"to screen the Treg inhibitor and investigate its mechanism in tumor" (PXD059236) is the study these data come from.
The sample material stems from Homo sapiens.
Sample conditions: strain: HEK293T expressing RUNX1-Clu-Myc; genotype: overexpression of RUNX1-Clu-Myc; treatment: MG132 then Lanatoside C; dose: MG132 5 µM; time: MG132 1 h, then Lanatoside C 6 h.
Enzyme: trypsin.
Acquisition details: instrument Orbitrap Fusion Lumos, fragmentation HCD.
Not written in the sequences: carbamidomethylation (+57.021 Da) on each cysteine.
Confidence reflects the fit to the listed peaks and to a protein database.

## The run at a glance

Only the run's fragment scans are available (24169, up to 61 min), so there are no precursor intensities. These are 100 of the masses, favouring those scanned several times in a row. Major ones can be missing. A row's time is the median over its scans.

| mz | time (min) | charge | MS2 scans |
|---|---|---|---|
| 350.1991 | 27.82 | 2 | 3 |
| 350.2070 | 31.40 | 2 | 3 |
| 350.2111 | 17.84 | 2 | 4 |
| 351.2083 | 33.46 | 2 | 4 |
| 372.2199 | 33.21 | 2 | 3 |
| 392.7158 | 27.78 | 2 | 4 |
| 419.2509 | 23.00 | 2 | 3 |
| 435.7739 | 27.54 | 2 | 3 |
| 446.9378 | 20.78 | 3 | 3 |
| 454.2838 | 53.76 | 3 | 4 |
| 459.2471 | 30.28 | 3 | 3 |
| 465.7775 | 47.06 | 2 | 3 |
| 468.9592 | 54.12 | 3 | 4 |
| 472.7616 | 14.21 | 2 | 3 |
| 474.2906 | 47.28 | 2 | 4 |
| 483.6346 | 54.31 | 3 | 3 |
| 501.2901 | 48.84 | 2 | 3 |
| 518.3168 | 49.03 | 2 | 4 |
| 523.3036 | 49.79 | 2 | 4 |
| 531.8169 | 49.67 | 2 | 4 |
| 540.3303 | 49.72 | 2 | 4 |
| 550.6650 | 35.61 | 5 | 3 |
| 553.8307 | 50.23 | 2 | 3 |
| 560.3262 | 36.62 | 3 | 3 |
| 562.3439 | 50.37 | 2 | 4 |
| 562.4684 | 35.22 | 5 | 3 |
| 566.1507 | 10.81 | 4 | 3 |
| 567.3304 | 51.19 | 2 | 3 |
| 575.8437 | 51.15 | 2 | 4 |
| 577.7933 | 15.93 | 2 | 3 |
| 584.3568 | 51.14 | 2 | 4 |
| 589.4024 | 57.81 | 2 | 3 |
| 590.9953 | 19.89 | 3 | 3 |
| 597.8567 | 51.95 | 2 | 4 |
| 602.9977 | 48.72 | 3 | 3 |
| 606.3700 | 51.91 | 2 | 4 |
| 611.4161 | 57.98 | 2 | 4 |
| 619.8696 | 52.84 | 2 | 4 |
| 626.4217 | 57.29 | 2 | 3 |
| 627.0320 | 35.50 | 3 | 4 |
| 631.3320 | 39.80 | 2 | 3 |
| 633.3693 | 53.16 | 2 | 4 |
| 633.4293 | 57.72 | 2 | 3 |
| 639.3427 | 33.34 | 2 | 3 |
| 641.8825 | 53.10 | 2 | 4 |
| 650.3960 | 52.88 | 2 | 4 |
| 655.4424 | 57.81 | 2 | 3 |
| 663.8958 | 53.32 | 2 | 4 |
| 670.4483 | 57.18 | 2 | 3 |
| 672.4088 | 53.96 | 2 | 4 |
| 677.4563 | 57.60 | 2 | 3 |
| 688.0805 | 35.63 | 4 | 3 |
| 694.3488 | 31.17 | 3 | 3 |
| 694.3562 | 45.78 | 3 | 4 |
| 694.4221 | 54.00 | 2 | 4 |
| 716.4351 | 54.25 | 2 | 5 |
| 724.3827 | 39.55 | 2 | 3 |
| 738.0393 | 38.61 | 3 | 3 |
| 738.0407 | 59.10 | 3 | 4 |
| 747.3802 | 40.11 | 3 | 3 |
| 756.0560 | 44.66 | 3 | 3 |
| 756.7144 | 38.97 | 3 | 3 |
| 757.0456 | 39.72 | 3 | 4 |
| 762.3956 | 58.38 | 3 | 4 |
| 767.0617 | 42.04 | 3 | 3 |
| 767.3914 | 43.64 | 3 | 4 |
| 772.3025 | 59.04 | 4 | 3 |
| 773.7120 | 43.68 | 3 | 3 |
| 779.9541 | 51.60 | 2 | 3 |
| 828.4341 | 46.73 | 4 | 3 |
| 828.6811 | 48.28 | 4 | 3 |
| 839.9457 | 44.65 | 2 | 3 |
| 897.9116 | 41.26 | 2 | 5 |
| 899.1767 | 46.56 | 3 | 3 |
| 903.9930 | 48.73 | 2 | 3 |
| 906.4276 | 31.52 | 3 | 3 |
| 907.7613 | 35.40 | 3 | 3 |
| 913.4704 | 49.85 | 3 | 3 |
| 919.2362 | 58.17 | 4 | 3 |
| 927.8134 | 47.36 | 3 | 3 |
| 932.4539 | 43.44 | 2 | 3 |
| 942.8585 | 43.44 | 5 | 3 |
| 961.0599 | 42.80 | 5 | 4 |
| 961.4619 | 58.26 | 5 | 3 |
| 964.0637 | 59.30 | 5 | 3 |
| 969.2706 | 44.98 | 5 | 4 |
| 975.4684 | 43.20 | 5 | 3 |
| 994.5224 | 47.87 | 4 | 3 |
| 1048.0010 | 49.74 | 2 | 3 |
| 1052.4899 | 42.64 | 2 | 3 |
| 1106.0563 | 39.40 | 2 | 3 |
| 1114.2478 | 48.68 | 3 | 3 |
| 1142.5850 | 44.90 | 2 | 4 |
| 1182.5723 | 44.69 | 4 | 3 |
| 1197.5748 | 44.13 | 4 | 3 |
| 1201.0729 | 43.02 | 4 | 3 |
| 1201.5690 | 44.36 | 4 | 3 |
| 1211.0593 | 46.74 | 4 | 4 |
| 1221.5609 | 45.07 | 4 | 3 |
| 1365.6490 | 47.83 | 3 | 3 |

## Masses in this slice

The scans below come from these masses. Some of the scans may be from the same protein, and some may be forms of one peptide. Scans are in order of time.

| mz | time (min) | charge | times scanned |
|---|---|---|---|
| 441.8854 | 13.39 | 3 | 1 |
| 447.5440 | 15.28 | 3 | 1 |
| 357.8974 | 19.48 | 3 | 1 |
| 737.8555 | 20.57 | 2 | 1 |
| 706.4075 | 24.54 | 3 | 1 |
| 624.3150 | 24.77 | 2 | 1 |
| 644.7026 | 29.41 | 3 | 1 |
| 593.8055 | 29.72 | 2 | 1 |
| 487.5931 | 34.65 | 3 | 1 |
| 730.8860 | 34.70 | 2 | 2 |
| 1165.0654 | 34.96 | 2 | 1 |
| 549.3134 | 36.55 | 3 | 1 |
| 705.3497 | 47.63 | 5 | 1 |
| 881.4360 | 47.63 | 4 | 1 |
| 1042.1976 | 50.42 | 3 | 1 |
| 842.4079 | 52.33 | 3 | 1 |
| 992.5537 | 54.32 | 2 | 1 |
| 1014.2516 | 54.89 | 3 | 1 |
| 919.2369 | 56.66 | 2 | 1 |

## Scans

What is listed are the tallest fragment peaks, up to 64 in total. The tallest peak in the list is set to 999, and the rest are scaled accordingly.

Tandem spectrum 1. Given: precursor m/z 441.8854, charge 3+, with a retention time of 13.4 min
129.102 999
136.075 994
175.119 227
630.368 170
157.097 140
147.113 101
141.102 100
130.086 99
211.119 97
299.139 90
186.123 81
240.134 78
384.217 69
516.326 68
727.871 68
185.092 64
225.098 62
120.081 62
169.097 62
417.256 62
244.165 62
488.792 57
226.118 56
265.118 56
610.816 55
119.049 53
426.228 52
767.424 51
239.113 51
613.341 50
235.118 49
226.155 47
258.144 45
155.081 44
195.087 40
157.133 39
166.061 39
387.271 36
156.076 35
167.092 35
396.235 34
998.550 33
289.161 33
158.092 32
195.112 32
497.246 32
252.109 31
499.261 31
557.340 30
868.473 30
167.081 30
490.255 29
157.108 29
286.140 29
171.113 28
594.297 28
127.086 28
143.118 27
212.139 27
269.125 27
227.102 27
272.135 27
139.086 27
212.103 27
Best candidate: YYETHNVKNR - 99%
From: Nucleolar GTP-binding protein 2 (GNL2, Q13823)
Peak assignments: y1+ +R = 175.119, y2+ +N = 289.161, y3+ +K = 417.256, y4+ +V = 516.326, y5+ +N = 630.368, y6+ +H = 767.424, y6++ = 384.217, y7+ +T = 868.473, y8++ +E = 499.261, y1-H2O+ = 157.108, y1-NH3+ = 158.092, y2-NH3+ = 272.135, y5-NH3+ = 613.341, y7-NH3++ = 426.228, y8-H2O++ = 490.255, a2+ = 299.139, imm Y = 136.075

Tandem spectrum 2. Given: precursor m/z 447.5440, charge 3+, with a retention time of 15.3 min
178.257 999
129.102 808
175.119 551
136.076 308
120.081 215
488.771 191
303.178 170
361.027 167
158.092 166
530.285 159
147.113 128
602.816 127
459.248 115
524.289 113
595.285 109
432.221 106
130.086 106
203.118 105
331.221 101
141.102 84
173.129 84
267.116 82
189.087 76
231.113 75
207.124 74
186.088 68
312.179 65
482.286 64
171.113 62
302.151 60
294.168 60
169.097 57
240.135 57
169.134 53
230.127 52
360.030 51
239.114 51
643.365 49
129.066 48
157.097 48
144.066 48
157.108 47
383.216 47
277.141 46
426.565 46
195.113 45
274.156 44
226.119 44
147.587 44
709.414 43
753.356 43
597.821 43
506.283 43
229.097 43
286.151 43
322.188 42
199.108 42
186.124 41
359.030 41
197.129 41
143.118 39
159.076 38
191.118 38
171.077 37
Best candidate: HRFM(ox)SAYEQR - 99%
From: Splicing factor 3A subunit 2 (SF3A2, Q15428)
Peak assignments: y1+ +R = 175.119, y2+ +Q = 303.178, y3+ +E = 432.221, y4+ +Y = 595.285, y6+ +SA = 753.356, b2+ +HR = 294.168, b2++ = 147.587, y1-H2O+ = 157.108, y1-NH3+ = 158.092, y2-NH3+ = 286.151, b2-NH3+ = 277.141, imm F = 120.081, imm Y = 136.076

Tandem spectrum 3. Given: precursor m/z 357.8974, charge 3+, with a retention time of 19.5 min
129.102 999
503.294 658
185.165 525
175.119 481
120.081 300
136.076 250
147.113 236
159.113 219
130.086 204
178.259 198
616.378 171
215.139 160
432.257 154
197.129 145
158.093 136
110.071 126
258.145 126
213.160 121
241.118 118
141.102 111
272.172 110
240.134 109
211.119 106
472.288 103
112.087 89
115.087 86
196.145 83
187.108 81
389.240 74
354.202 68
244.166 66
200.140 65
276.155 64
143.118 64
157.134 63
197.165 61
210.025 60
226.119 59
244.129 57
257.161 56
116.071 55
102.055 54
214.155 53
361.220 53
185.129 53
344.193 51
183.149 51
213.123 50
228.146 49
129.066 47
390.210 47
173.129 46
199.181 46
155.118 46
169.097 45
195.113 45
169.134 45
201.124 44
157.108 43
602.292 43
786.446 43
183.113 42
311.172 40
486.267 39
Best candidate: KEILAKLEK - 90%
From: Protein KRI1 homolog (KRI1, Q8N9T8) (or a close relative)
Peak assignments: y1+ +K = 147.113, y2+ +E = 276.155, y3+ +L = 389.240, b2+ +KE = 258.145, y1-H2O+ = 129.102, y1-NH3+ = 130.086, b2-H2O+ = 240.134, b2-NH3+ = 241.118, b3-NH3+ = 354.202, imm E = 102.055

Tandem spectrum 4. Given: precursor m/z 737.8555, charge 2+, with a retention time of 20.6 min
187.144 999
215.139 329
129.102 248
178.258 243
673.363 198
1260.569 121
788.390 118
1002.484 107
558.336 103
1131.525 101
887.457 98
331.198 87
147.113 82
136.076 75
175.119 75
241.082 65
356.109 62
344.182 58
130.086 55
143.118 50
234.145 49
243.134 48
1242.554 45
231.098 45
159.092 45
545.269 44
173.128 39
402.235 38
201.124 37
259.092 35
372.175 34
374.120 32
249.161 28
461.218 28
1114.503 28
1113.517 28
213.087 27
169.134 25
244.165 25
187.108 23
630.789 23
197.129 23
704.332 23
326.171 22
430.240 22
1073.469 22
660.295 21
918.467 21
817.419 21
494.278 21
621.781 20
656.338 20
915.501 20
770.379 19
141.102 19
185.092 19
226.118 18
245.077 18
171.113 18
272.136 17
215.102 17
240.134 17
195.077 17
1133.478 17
Best candidate: TLEEDVDDRAPSK - 99%
From: Nucleolar GTP-binding protein 2 (GNL2, Q13823)
Peak assignments: y1+ +K = 147.113, y2+ +S = 234.145, y3+ +P = 331.198, y4+ +A = 402.235, y5+ +R = 558.336, y6+ +D = 673.363, y7+ +D = 788.390, y8+ +V = 887.457, y9+ +D = 1002.484, y10+ +E = 1131.525, y11+ +E = 1260.569, y11++ = 630.789, b2+ +TL = 215.139, b3+ +E = 344.182, b9+ = 1073.469, y1-H2O+ = 129.102, y1-NH3+ = 130.086, y6-NH3+ = 656.338, y7-H2O+ = 770.379, y10-H2O+ = 1113.517, y10-NH3+ = 1114.503, y11-H2O+ = 1242.554, y11-H2O++ = 621.781, b2-H2O+ = 197.129, b3-H2O+ = 326.171, a2+ = 187.144, int(PS) = 185.092, int(DV-CO) = 187.108, int(DV) = 215.102, int(EE-CO) = 231.098, int(EE-H2O) = 241.082, int(LE) = 243.134, int(ED) = 245.077, int(EE) = 259.092, int(DR) = 272.136, int(EED-H2O) = 356.109, int(LEE) = 372.175, int(EED) = 374.120

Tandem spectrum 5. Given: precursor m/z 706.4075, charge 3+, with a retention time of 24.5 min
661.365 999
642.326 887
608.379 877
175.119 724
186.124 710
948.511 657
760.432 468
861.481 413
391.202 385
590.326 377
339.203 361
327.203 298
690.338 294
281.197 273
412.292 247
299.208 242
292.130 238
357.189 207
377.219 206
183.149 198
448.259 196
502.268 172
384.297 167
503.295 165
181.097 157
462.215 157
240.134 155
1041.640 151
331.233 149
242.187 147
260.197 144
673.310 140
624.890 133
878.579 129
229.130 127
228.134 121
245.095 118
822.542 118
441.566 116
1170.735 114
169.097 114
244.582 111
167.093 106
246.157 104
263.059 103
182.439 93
Best candidate: GKIIKPLQYQSTVASGTVAR - 99%
From: Nucleolar GTP-binding protein 2 (GNL2, Q13823)
Peak assignments: y1+ +R = 175.119, y2+ +A = 246.157, y5+ +GTV = 503.295, y6+ +S = 590.326, y7+ +A = 661.365, y8+ +V = 760.432, y9+ +T = 861.481, y10+ +S = 948.511, b2+ +GK = 186.124, b3+ +I = 299.208, b4+ +I = 412.292, b8+ = 878.579, b9+ +Y = 1041.640, y2-NH3+ = 229.130, b2-NH3+ = 169.097, b3-H2O+ = 281.197, a4+ = 384.297, int(KI) = 242.187, int(QY) = 292.130, int(PLQ) = 339.203, int(PLQY) = 502.268

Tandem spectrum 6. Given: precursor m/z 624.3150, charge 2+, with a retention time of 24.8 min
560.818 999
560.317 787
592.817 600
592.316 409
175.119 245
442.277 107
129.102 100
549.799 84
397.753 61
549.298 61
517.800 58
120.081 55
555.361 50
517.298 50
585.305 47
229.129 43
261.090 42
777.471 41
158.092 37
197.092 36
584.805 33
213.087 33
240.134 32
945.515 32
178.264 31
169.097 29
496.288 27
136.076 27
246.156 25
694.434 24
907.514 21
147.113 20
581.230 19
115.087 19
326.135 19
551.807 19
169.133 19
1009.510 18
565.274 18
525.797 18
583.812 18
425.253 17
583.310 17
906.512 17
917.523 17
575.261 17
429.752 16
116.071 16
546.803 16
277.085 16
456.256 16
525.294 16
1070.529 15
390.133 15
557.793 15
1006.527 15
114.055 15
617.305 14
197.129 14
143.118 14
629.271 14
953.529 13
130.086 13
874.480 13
Best candidate: (ac)-AM(ox)EM(ox)RLPVAR - 90%
From: Exosome complex component RRP4 (EXOSC2, Q13868)
Peak assignments: y1+ +R = 175.119, y2+ +A = 246.156, y4+ +PV = 442.277, y5+ +L = 555.361, y7++ +M(ox)R = 429.752, b1+ +(ac)-A = 114.055, b2+ +M(ox) = 261.090, b3+ +E = 390.133, y1-NH3+ = 158.092, y2-NH3+ = 229.129, y4-NH3+ = 425.253, y6-NH3+ = 694.434, y7-CH4SO++ = 397.753, b2-CH4SO+ = 197.092, b3-CH4SO+ = 326.135, b5-CH4SO+ = 629.271, b9-CH4SO+ = 1009.510, parent-CH4SO++ = 592.316, parent-CH4SO++ iso1 = 592.817

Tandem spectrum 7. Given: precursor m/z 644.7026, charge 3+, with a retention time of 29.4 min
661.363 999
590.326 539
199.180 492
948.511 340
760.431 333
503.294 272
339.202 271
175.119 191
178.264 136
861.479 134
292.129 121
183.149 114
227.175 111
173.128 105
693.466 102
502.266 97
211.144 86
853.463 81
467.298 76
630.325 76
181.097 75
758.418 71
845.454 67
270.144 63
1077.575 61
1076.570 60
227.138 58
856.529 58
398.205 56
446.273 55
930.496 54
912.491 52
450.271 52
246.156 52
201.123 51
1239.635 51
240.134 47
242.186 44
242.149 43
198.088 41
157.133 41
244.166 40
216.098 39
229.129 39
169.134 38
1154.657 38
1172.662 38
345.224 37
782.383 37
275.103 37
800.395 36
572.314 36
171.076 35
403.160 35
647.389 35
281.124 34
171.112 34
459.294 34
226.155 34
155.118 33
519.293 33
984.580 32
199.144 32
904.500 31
Against scan 5, the neutral mass is about 185.11 Da lighter. Recurring here: that scan's y1+, y2+, y5+, y6+, y7+, y8+, y9+ and y10+. Shifted by that mass: scan 5's b4+ to 227.175 (b2+ here), b8+ to 693.466 (b6+ here), b9+ to 856.529 (b7+ here).
Best candidate: IIKPLQYQSTVASGTVAR - 99%
From: Nucleolar GTP-binding protein 2 (GNL2, Q13823)
Peak assignments: y1+ +R = 175.119, y2+ +A = 246.156, y3+ +V = 345.224, y4+ +T = 446.273, y5+ +G = 503.294, y6+ +S = 590.326, y7+ +A = 661.363, y8+ +V = 760.431, y9+ +T = 861.479, y10+ +S = 948.511, y11+ +Q = 1076.570, y12+ +Y = 1239.635, y16++ = 853.463, b2+ +II = 227.175, b6+ = 693.466, b7+ +Y = 856.529, b8+ +Q = 984.580, b10+ +ST = 1172.662, y2-NH3+ = 229.129, y6-H2O+ = 572.314, y10-H2O+ = 930.496, b3-H2O++ = 169.134, b10-H2O+ = 1154.657, a2+ = 199.180, int(VA) = 171.112, int(TV-CO) = 173.128, int(PL-CO) = 183.149, int(QS-H2O) = 198.088, int(TV) = 201.123, int(PL) = 211.144, int(QS) = 216.098, int(KP) = 226.155, int(LQ) = 242.149, int(IK) = 242.186, int(QY) = 292.129, int(PLQ) = 339.202, int(KPLQ) = 467.298, int(PLQY) = 502.266, int(PLQYQ) = 630.325, y11+ iso1 = 1077.575

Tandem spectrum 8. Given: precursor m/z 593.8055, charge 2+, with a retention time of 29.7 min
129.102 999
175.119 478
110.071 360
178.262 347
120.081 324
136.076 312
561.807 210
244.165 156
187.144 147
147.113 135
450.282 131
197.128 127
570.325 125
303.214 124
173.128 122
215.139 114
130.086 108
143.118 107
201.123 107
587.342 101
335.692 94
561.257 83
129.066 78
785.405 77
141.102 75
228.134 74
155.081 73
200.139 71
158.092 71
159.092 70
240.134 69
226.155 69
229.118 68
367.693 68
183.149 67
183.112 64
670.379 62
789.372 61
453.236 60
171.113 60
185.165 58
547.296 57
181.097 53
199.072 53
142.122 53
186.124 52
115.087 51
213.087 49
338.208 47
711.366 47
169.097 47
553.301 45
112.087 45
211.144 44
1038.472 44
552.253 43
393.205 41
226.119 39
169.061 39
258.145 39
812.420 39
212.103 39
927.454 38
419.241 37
Best candidate: (pyro)-QLLDM(ox)HFKR - 99%
From: Transcriptional repressor CTCF (CTCF, P49711)
Peak assignments: y1+ +R = 175.119, y2+ +K = 303.214, y3+ +F = 450.282, y4+ +H = 587.342, y5++ +M(ox) = 367.693, b3+ +(pyro)-QLL = 338.208, b4+ +D = 453.236, y1-NH3+ = 158.092, y5-CH4SO+ = 670.379, y5-CH4SO++ = 335.692, y6-CH4SO+ = 785.405, a2+ = 197.128, parent-CH4SO++ = 561.807, imm H = 110.071, imm R-NH3 = 112.087, imm F = 120.081

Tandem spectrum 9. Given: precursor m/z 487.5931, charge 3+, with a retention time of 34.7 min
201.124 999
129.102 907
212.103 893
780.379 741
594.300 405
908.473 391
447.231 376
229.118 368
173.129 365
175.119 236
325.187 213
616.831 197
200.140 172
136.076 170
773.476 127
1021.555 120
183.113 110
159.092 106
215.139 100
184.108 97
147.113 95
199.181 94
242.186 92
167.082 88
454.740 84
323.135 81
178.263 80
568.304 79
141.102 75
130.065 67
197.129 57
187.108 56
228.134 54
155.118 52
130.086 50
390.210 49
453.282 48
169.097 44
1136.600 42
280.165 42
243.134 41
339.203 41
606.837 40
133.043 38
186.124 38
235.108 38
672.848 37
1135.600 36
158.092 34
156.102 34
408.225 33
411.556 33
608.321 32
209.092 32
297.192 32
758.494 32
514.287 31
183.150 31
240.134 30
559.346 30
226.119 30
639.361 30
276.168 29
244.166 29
Best candidate: VEPNIKWFGNTR - 99%
From: Nucleolar GTP-binding protein 2 (GNL2, Q13823)
Peak assignments: y1+ +R = 175.119, y2+ +T = 276.168, y3+ +N = 390.210, y4+ +G = 447.231, y5+ +F = 594.300, y6+ +W = 780.379, y7+ +K = 908.473, y7++ = 454.740, y8+ +I = 1021.555, y9+ +N = 1135.600, y9++ = 568.304, y10++ +P = 616.831, y10+++ = 411.556, b2+ +VE = 229.118, y1-NH3+ = 158.092, y10-NH3++ = 608.321, a2+ = 201.124, int(PN-CO) = 184.108, int(NI-CO) = 200.140, int(PN) = 212.103, int(NI) = 228.134, int(IK) = 242.186, int(PNI) = 325.187, int(PNIK) = 453.282, int(PNIKW) = 639.361, imm W = 159.092, y9+ iso1 = 1136.600

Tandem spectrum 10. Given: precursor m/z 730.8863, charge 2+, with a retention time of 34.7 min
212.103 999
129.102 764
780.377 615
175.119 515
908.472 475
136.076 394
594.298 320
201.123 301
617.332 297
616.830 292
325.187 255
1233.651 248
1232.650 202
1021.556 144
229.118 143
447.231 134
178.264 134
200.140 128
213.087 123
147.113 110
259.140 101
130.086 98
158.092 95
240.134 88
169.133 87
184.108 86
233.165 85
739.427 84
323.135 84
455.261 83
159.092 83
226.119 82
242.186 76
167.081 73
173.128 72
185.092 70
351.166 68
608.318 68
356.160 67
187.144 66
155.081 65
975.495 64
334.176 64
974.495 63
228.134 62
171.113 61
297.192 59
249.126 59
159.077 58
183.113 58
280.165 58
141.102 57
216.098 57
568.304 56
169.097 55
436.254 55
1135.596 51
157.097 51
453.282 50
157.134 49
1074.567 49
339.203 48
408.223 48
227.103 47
Same neutral mass as scan 9, at another charge and at about the same time. Shared peaks include that scan's y4+, y5+, y6+, y7+, y8+, y9+, y9++ and y10++.
Best candidate: VEPNIKWFGNTR - 99%
From: Nucleolar GTP-binding protein 2 (GNL2, Q13823)
Peak assignments: y1+ +R = 175.119, y4+ +GNT = 447.231, y5+ +F = 594.298, y6+ +W = 780.377, y7+ +K = 908.472, y8+ +I = 1021.556, y9+ +N = 1135.596, y9++ = 568.304, y10+ +P = 1232.650, y10++ = 616.830, b2+ +VE = 229.118, y1-NH3+ = 158.092, y2-NH3+ = 259.140, y10-NH3++ = 608.318, a2+ = 201.123, int(PNI) = 325.187, int(PNIK) = 453.282, imm W = 159.092, y10++ iso1 = 617.332, y10+ iso1 = 1233.651

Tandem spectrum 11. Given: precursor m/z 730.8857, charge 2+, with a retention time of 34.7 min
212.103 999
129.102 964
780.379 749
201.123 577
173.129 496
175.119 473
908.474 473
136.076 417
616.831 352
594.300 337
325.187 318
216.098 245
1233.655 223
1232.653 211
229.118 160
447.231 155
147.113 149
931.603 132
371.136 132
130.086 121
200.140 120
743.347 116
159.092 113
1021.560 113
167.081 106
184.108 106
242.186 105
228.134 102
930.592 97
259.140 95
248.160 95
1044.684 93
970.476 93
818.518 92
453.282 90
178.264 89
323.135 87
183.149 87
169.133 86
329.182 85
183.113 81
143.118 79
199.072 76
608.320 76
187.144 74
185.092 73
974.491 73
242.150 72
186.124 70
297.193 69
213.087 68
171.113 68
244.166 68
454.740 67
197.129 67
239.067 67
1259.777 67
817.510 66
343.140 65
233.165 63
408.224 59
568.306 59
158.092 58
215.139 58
The same neutral mass as scan 9, at another charge and at about the same time. The peaks in common include scan 9's y4+, y5+, y6+, y7+, y7++, y8+, y9++ and y10++.
Best candidate: VEPNIKWFGNTR - 99%
From: Nucleolar GTP-binding protein 2 (GNL2, Q13823)
Peak assignments: y1+ +R = 175.119, y4+ +GNT = 447.231, y5+ +F = 594.300, y6+ +W = 780.379, y7+ +K = 908.474, y7++ = 454.740, y8+ +I = 1021.560, y9++ +N = 568.306, y10+ +P = 1232.653, y10++ = 616.831, b2+ +VE = 229.118, y1-NH3+ = 158.092, y2-NH3+ = 259.140, y10-NH3++ = 608.320, a2+ = 201.123, int(PNI) = 325.187, int(PNIK) = 453.282, imm W = 159.092, y10+ iso1 = 1233.655

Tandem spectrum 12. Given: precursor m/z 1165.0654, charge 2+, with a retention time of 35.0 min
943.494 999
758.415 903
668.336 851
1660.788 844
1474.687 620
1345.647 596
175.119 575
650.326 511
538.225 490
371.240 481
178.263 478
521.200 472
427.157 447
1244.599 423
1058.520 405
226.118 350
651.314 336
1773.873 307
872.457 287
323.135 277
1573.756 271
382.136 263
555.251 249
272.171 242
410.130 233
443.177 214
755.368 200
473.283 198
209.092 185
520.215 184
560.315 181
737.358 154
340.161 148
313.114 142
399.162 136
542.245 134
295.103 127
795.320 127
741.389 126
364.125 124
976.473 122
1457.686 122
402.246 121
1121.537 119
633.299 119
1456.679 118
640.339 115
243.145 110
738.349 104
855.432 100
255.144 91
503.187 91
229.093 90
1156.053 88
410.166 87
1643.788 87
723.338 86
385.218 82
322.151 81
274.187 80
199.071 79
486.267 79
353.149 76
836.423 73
Best candidate: unknown

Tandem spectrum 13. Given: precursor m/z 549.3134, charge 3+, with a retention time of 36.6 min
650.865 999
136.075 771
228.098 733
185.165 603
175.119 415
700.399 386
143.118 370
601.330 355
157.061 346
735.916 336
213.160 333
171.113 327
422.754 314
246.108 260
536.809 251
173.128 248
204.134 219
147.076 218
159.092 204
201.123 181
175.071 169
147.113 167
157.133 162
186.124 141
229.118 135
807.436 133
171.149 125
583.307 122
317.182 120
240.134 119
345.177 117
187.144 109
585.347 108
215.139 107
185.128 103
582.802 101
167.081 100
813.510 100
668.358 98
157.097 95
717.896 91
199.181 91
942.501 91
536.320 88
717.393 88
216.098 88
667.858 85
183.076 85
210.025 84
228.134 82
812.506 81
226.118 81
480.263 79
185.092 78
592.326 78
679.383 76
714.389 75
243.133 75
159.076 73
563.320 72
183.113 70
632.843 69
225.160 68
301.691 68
Best candidate: VLVAVGN(deam)GKGAAGFSIGK - 75%
From: Small ribosomal subunit protein uS5m (MRPS5, P82675), if the peptide is right
Peak assignments: y1+ +K = 147.113, y2+ +G = 204.134, y7+ = 679.383, y9+ +GA = 807.436, y13++ = 582.802, y15++ +AV = 667.858, y16++ +V = 717.393, b2+ +VL = 213.160, y2-H2O+ = 186.124, a2+ = 185.165, y13++ iso1 = 583.307, y15++ iso1 = 668.358, y16++ iso1 = 717.896

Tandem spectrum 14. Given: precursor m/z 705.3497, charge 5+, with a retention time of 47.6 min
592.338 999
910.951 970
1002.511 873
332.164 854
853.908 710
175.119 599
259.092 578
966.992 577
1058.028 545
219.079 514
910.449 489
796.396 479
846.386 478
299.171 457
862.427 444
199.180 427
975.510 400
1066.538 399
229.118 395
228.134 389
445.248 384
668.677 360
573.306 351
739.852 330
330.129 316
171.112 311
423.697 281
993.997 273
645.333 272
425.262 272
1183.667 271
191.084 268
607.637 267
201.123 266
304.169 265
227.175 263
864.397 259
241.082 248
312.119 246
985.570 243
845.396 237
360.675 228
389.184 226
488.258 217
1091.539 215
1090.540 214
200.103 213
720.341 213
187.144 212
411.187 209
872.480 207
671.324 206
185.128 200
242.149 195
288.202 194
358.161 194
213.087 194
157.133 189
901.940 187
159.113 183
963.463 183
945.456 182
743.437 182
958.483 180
Best candidate: M(ox)ALIQM(ox)GSVEEAVQALIDLHNHDLGENHHLR - 99%
From: Polypyrimidine tract-binding protein 1 (PTBP1, P26599)
Peak assignments: y1+ +R = 175.119, y2+ +L = 288.202, y3+ +H = 425.262, y7+ = 862.427, y8+ +L = 975.510, y8++ = 488.258, y9+ +D = 1090.540, y11++ +NH = 671.324, y12++ +H = 739.852, y13++ +L = 796.396, y14++ +D = 853.908, y15++ +I = 910.449, y16++ +L = 966.992, y17++ +A = 1002.511, y17+++ = 668.677, y18++ +Q = 1066.538, b2+ +M(ox)A = 219.079, b3+ +L = 332.164, b4+ +I = 445.248, b5+ +Q = 573.306, b6+ +M(ox) = 720.341, b8+ +GS = 864.397, b9+ +V = 963.463, b20++ = 1091.539, y7-NH3+ = 845.396, y8-NH3+ = 958.483, y15-NH3++ = 901.940, y17-NH3++ = 993.997, y18-NH3++ = 1058.028, b8-H2O+ = 846.386, b9-H2O+ = 945.456, a2+ = 191.084, a3+ = 304.169, int(AL-CO) = 157.133, int(AV) = 171.112, int(AL) = 185.128, int(QA) = 200.103, int(VE-CO) = 201.123, int(VQ) = 228.134, int(VE) = 229.118, int(EE-H2O) = 241.082, int(IQ) = 242.149, int(EE) = 259.092, int(AVQ) = 299.171, int(EEA-H2O) = 312.119, int(EEA) = 330.129, int(VEE) = 358.161, int(IQM(ox)) = 389.184, y15++ iso1 = 910.951
Probable co-eluting peptide: ILPTLEAVAALGNK (2+), giving b2+ = 227.175, y8+ = 743.437, y9+ = 872.480, y10+ = 985.570, y12+ = 1183.667

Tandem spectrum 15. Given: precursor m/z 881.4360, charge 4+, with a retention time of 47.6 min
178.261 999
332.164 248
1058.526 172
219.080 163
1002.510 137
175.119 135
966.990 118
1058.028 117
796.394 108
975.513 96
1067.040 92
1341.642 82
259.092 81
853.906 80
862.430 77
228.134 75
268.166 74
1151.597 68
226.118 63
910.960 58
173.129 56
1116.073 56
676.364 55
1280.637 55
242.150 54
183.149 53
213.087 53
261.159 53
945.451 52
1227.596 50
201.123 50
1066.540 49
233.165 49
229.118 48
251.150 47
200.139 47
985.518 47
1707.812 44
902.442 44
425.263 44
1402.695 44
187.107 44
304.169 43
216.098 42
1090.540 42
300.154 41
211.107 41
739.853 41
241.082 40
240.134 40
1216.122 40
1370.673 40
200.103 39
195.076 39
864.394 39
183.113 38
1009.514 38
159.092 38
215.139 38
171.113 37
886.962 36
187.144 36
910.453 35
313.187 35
The same neutral mass as scan 14, at another charge and at about the same time. Shared peaks include scan 14's y9+, y12++, y13++, y14++, y15++, y16++, y17++ and y18++.
Best candidate: M(ox)ALIQM(ox)GSVEEAVQALIDLHNHDLGENHHLR - 99%
From: Polypyrimidine tract-binding protein 1 (PTBP1, P26599)
Peak assignments: y1+ +R = 175.119, y3+ +HL = 425.263, y5+ +NH = 676.364, y7+ +GE = 862.430, y8+ +L = 975.513, y9+ +D = 1090.540, y10+ +H = 1227.596, y11+ +N = 1341.642, y12++ +H = 739.853, y13++ +L = 796.394, y14++ +D = 853.906, y15++ +I = 910.453, y16++ +L = 966.990, y17++ +A = 1002.510, y18++ +Q = 1066.540, y19++ +V = 1116.073, y20++ +A = 1151.597, y21++ +E = 1216.122, y22++ +E = 1280.637, b2+ +M(ox)A = 219.080, b3+ +L = 332.164, b8+ = 864.394, y18-NH3++ = 1058.028, b3-CH4SO+ = 268.166, b9-H2O+ = 945.451, a3+ = 304.169, int(AV) = 171.113, int(SV) = 187.107, int(QA) = 200.103, int(VQ-CO) = 200.139, int(VE-CO) = 201.123, int(VE-H2O) = 211.107, int(VQ) = 228.134, int(VE) = 229.118, int(EE-H2O) = 241.082, int(IQ) = 242.150, int(LH) = 251.150, int(EE) = 259.092, int(EAV) = 300.154, int(QAL) = 313.187, y15++ iso1 = 910.960, y18-NH3++ iso1 = 1058.526, y18++ iso1 = 1067.040

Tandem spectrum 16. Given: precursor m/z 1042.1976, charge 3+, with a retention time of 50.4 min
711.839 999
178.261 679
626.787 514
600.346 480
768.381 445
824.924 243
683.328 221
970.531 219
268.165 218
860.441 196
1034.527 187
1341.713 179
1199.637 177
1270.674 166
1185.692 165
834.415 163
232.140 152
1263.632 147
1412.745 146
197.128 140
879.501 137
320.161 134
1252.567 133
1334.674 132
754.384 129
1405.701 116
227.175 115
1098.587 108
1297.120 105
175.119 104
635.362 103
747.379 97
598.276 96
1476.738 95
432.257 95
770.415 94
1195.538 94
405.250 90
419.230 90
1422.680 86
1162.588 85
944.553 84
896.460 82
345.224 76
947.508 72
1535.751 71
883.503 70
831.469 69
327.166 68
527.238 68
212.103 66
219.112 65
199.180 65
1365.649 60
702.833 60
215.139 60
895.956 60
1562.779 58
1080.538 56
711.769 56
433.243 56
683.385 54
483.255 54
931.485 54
Best candidate: DSQGHGRDLSAAGIGLLAAATQSLSM(ox)PASLGR - 99%
From: Matrin-3 (MATR3, P43243)
Peak assignments: y1+ +R = 175.119, y2+ +G = 232.140, y3+ +L = 345.224, y4+ +S = 432.257, y6+ +PA = 600.346, y7+ +M(ox) = 747.379, y8+ +S = 834.415, y10+ +SL = 1034.527, y11+ +Q = 1162.588, y12+ +T = 1263.632, y13+ +A = 1334.674, y14+ +A = 1405.701, y15+ +A = 1476.738, b10++ = 527.238, b12+ +AA = 1195.538, b12++ = 598.276, b13+ +G = 1252.567, b13++ = 626.787, b14+ +I = 1365.649, b14++ = 683.328, b15+ +G = 1422.680, b15++ = 711.839, b16+ +L = 1535.751, b16++ = 768.381, b17++ +L = 824.924, b18++ +A = 860.441, b19++ +A = 895.956, b20++ +A = 931.485, y7-CH4SO+ = 683.385, y8-CH4SO+ = 770.415, y9-CH4SO+ = 883.503, y10-CH4SO+ = 970.531, y11-CH4SO+ = 1098.587, y12-CH4SO+ = 1199.637, y13-CH4SO+ = 1270.674, y14-CH4SO+ = 1341.713, y15-CH4SO+ = 1412.745, b15-H2O++ = 702.833, b23-H2O++ = 1080.538, int(LL-CO) = 199.180, int(LL) = 227.175, b19++ iso1 = 896.460

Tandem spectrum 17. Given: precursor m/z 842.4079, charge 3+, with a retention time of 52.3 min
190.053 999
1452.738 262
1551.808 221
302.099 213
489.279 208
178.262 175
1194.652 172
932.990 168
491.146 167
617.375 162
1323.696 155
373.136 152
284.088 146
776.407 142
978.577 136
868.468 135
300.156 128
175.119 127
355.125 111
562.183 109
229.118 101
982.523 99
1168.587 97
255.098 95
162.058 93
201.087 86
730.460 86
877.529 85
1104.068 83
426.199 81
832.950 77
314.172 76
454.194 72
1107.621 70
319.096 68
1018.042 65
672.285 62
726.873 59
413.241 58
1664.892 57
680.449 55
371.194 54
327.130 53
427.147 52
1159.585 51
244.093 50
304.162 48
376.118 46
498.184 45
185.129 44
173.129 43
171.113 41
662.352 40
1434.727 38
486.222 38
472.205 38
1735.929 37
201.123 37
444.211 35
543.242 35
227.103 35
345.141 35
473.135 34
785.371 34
Best candidate: (ac)-M(ox)EGDAVEAIVEESETFIKGKER - 99%
From: Transcriptional repressor CTCF (CTCF, P49711)
Peak assignments: y1+ +R = 175.119, y2+ +E = 304.162, y4+ +GK = 489.279, y5+ +K = 617.375, y6+ +I = 730.460, y7+ +F = 877.529, y8+ +T = 978.577, y9+ +E = 1107.621, y10+ +S = 1194.652, y11+ +E = 1323.696, y11++ = 662.352, y12+ +E = 1452.738, y12++ = 726.873, y13+ +V = 1551.808, y13++ = 776.407, y14+ +I = 1664.892, y14++ = 832.950, y15+ +A = 1735.929, y15++ = 868.468, y16++ +E = 932.990, y17++ +V = 982.523, y18++ +A = 1018.042, y20++ +GD = 1104.068, y21++ +E = 1168.587, b1+ +(ac)-M(ox) = 190.053, b2+ +E = 319.096, b3+ +G = 376.118, b4+ +D = 491.146, b5+ +A = 562.183, y12-H2O+ = 1434.727, y21-H2O++ = 1159.585, b2-CH4SO+ = 255.098, b4-CH4SO+ = 427.147, b4-H2O+ = 473.135, b5-CH4SO+ = 498.184, a1+ = 162.058, int(AV) = 171.113, int(AI) = 185.129, int(EA) = 201.087, int(VE-CO) = 201.123, int(VE) = 229.118, int(GDA) = 244.093, int(EGD-H2O) = 284.088, int(AVE) = 300.156, int(EGD) = 302.099, int(EAI) = 314.172, int(AVEA) = 371.194, int(EGDA) = 373.136, int(VEAI) = 413.241

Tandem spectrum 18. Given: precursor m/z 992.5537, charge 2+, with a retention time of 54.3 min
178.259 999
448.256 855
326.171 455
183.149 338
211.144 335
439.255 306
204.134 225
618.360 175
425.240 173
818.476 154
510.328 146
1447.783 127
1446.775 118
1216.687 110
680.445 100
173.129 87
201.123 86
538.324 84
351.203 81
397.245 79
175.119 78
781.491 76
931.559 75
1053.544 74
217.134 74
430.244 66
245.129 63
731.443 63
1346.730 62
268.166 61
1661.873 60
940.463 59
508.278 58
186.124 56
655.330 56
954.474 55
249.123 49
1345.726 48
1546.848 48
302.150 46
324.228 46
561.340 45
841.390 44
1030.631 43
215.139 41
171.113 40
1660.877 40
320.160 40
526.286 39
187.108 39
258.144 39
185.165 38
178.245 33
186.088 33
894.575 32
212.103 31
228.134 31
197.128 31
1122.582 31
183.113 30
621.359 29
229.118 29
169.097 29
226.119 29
Best candidate: LPIDVTEGEVISLGLPFGK - 99%
From: Polypyrimidine tract-binding protein 1 (PTBP1, P26599)
Peak assignments: y2+ +GK = 204.134, y3+ +F = 351.203, y4+ +P = 448.256, y5+ +L = 561.340, y6+ +G = 618.360, y7+ +L = 731.443, y8+ +S = 818.476, y9+ +I = 931.559, y10+ +V = 1030.631, y12+ +GE = 1216.687, y13+ +E = 1345.726, y14+ +T = 1446.775, y16+ +DV = 1660.877, b2+ +LP = 211.144, b3+ +I = 324.228, b4+ +D = 439.255, b5+ +V = 538.324, b9+ = 954.474, b10+ +V = 1053.544, y2-H2O+ = 186.124, y2-NH3+ = 187.108, y4-H2O+ = 430.244, b6-H2O+ = 621.359, a2+ = 183.149, a5+ = 510.328, int(LG) = 171.113, int(VT-CO) = 173.129, int(VT-H2O) = 183.113, int(VT) = 201.123, int(PF-CO) = 217.134, int(ID) = 229.118, int(PF) = 245.129, int(SLG) = 258.144, int(GLP) = 268.166, int(PFG) = 302.150, int(PID) = 326.171, int(PIDV) = 425.240, int(PIDVT) = 526.286, int(PIDVTE) = 655.330, y13+ iso1 = 1346.730, y14+ iso1 = 1447.783, y16+ iso1 = 1661.873

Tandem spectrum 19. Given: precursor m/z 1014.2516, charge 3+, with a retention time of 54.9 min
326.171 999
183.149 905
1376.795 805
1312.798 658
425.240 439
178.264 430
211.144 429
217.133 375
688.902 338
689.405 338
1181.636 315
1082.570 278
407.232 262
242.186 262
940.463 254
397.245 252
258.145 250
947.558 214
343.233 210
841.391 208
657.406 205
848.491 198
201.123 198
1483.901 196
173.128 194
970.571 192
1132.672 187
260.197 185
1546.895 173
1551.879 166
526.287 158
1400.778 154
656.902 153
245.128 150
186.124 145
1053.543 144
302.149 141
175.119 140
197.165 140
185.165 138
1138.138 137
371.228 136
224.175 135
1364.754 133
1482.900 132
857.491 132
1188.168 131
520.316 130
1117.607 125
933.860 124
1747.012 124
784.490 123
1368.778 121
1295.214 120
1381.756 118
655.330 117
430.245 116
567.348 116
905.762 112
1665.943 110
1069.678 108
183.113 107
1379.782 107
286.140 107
Best candidate: KLPIDVTEGEVISLGLPFGKVTNLLM(ox)LK - 99%
From: Polypyrimidine tract-binding protein 1 (PTBP1, P26599)
Peak assignments: y2+ +LK = 260.197, y3+ +M(ox) = 407.232, y4+ +L = 520.316, y7+ +TNL = 848.491, y8+ +V = 947.558, y10+ +GK = 1132.672, y12+ +PF = 1376.795, y12++ = 688.902, y14+ +GL = 1546.895, y16+ +SL = 1747.012, y22++ = 1188.168, y24++ +DV = 1295.214, y26+++ +PI = 933.860, b2+ +KL = 242.186, b5+ +PID = 567.348, b10+ = 1082.570, b11+ +V = 1181.636, b13+ +IS = 1381.756, y3-CH4SO+ = 343.233, y7-CH4SO+ = 784.490, y12-CH4SO+ = 1312.798, y12-CH4SO++ = 656.902, y14-CH4SO+ = 1482.900, b2-H2O+ = 224.175, int(SLG) = 258.145, int(GEV) = 286.140, int(PFG) = 302.149, int(PID) = 326.171, int(ISLG) = 371.228, int(PIDV) = 425.240, int(PFGK) = 430.245, int(PIDVT) = 526.287, int(PIDVTE) = 655.330, y12-CH4SO++ iso1 = 657.406, y12++ iso1 = 689.405, y14-CH4SO+ iso1 = 1483.901

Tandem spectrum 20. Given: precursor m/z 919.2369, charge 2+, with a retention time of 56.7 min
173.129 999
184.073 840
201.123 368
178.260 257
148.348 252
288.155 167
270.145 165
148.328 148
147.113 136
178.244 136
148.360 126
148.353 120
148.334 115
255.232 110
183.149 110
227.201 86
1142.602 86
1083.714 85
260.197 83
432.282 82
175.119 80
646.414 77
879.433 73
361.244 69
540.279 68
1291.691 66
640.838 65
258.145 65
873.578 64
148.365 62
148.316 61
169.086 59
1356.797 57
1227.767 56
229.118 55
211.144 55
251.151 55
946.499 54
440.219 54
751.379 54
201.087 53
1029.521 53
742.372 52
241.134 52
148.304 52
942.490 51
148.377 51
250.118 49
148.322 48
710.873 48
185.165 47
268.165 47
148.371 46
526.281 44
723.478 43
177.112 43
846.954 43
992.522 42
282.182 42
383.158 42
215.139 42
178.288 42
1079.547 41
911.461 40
Best candidate: none found

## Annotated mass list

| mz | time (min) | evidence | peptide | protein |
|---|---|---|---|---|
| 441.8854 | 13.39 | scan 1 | YYETHNVKNR | GNL2 |
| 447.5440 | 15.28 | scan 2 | HRFM(ox)SAYEQR | SF3A2 |
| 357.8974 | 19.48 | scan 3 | KEILAKLEK | KRI1 (or a close relative) |
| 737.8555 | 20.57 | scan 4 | TLEEDVDDRAPSK | GNL2 |
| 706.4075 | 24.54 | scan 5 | GKIIKPLQYQSTVASGTVAR | GNL2 |
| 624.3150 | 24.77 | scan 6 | (ac)-AM(ox)EM(ox)RLPVAR | EXOSC2 |
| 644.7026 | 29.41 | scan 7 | IIKPLQYQSTVASGTVAR | GNL2 |
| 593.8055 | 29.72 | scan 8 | (pyro)-QLLDM(ox)HFKR | CTCF |
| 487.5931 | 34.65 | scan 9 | VEPNIKWFGNTR | GNL2 |
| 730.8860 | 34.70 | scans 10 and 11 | VEPNIKWFGNTR | GNL2 |
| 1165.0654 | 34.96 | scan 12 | unknown | - |
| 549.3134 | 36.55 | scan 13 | VLVAVGN(deam)GKGAAGFSIGK (uncertain) | MRPS5, if the peptide is right |
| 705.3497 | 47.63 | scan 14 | M(ox)ALIQM(ox)GSVEEAVQALIDLHNHDLGENHHLR | PTBP1 |
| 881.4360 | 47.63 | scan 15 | M(ox)ALIQM(ox)GSVEEAVQALIDLHNHDLGENHHLR | PTBP1 |
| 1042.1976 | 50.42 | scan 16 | DSQGHGRDLSAAGIGLLAAATQSLSM(ox)PASLGR | MATR3 |
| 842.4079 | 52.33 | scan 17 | (ac)-M(ox)EGDAVEAIVEESETFIKGKER | CTCF |
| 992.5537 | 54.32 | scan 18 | LPIDVTEGEVISLGLPFGK | PTBP1 |
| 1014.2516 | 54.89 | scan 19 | KLPIDVTEGEVISLGLPFGKVTNLLM(ox)LK | PTBP1 |
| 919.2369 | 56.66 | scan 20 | unknown | - |

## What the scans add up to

- Scans 1, 4, 5, 7, 9, 10 and 11: 5 peptides of Nucleolar GTP-binding protein 2 (GNL2, Q13823). These scans cover residues 54-85, 642-654 and 698-707 of its 731 residues.
- Scans 8 and 17: 2 peptides of Transcriptional repressor CTCF (CTCF, P49711). These scans cover residues 1-22 and 536-544 of its 727 residues.
- Scans 14, 15, 18 and 19: 3 peptides of Polypyrimidine tract-binding protein 1 (PTBP1, P26599). These scans cover residues 65-92 and 519-549 of its 557 residues.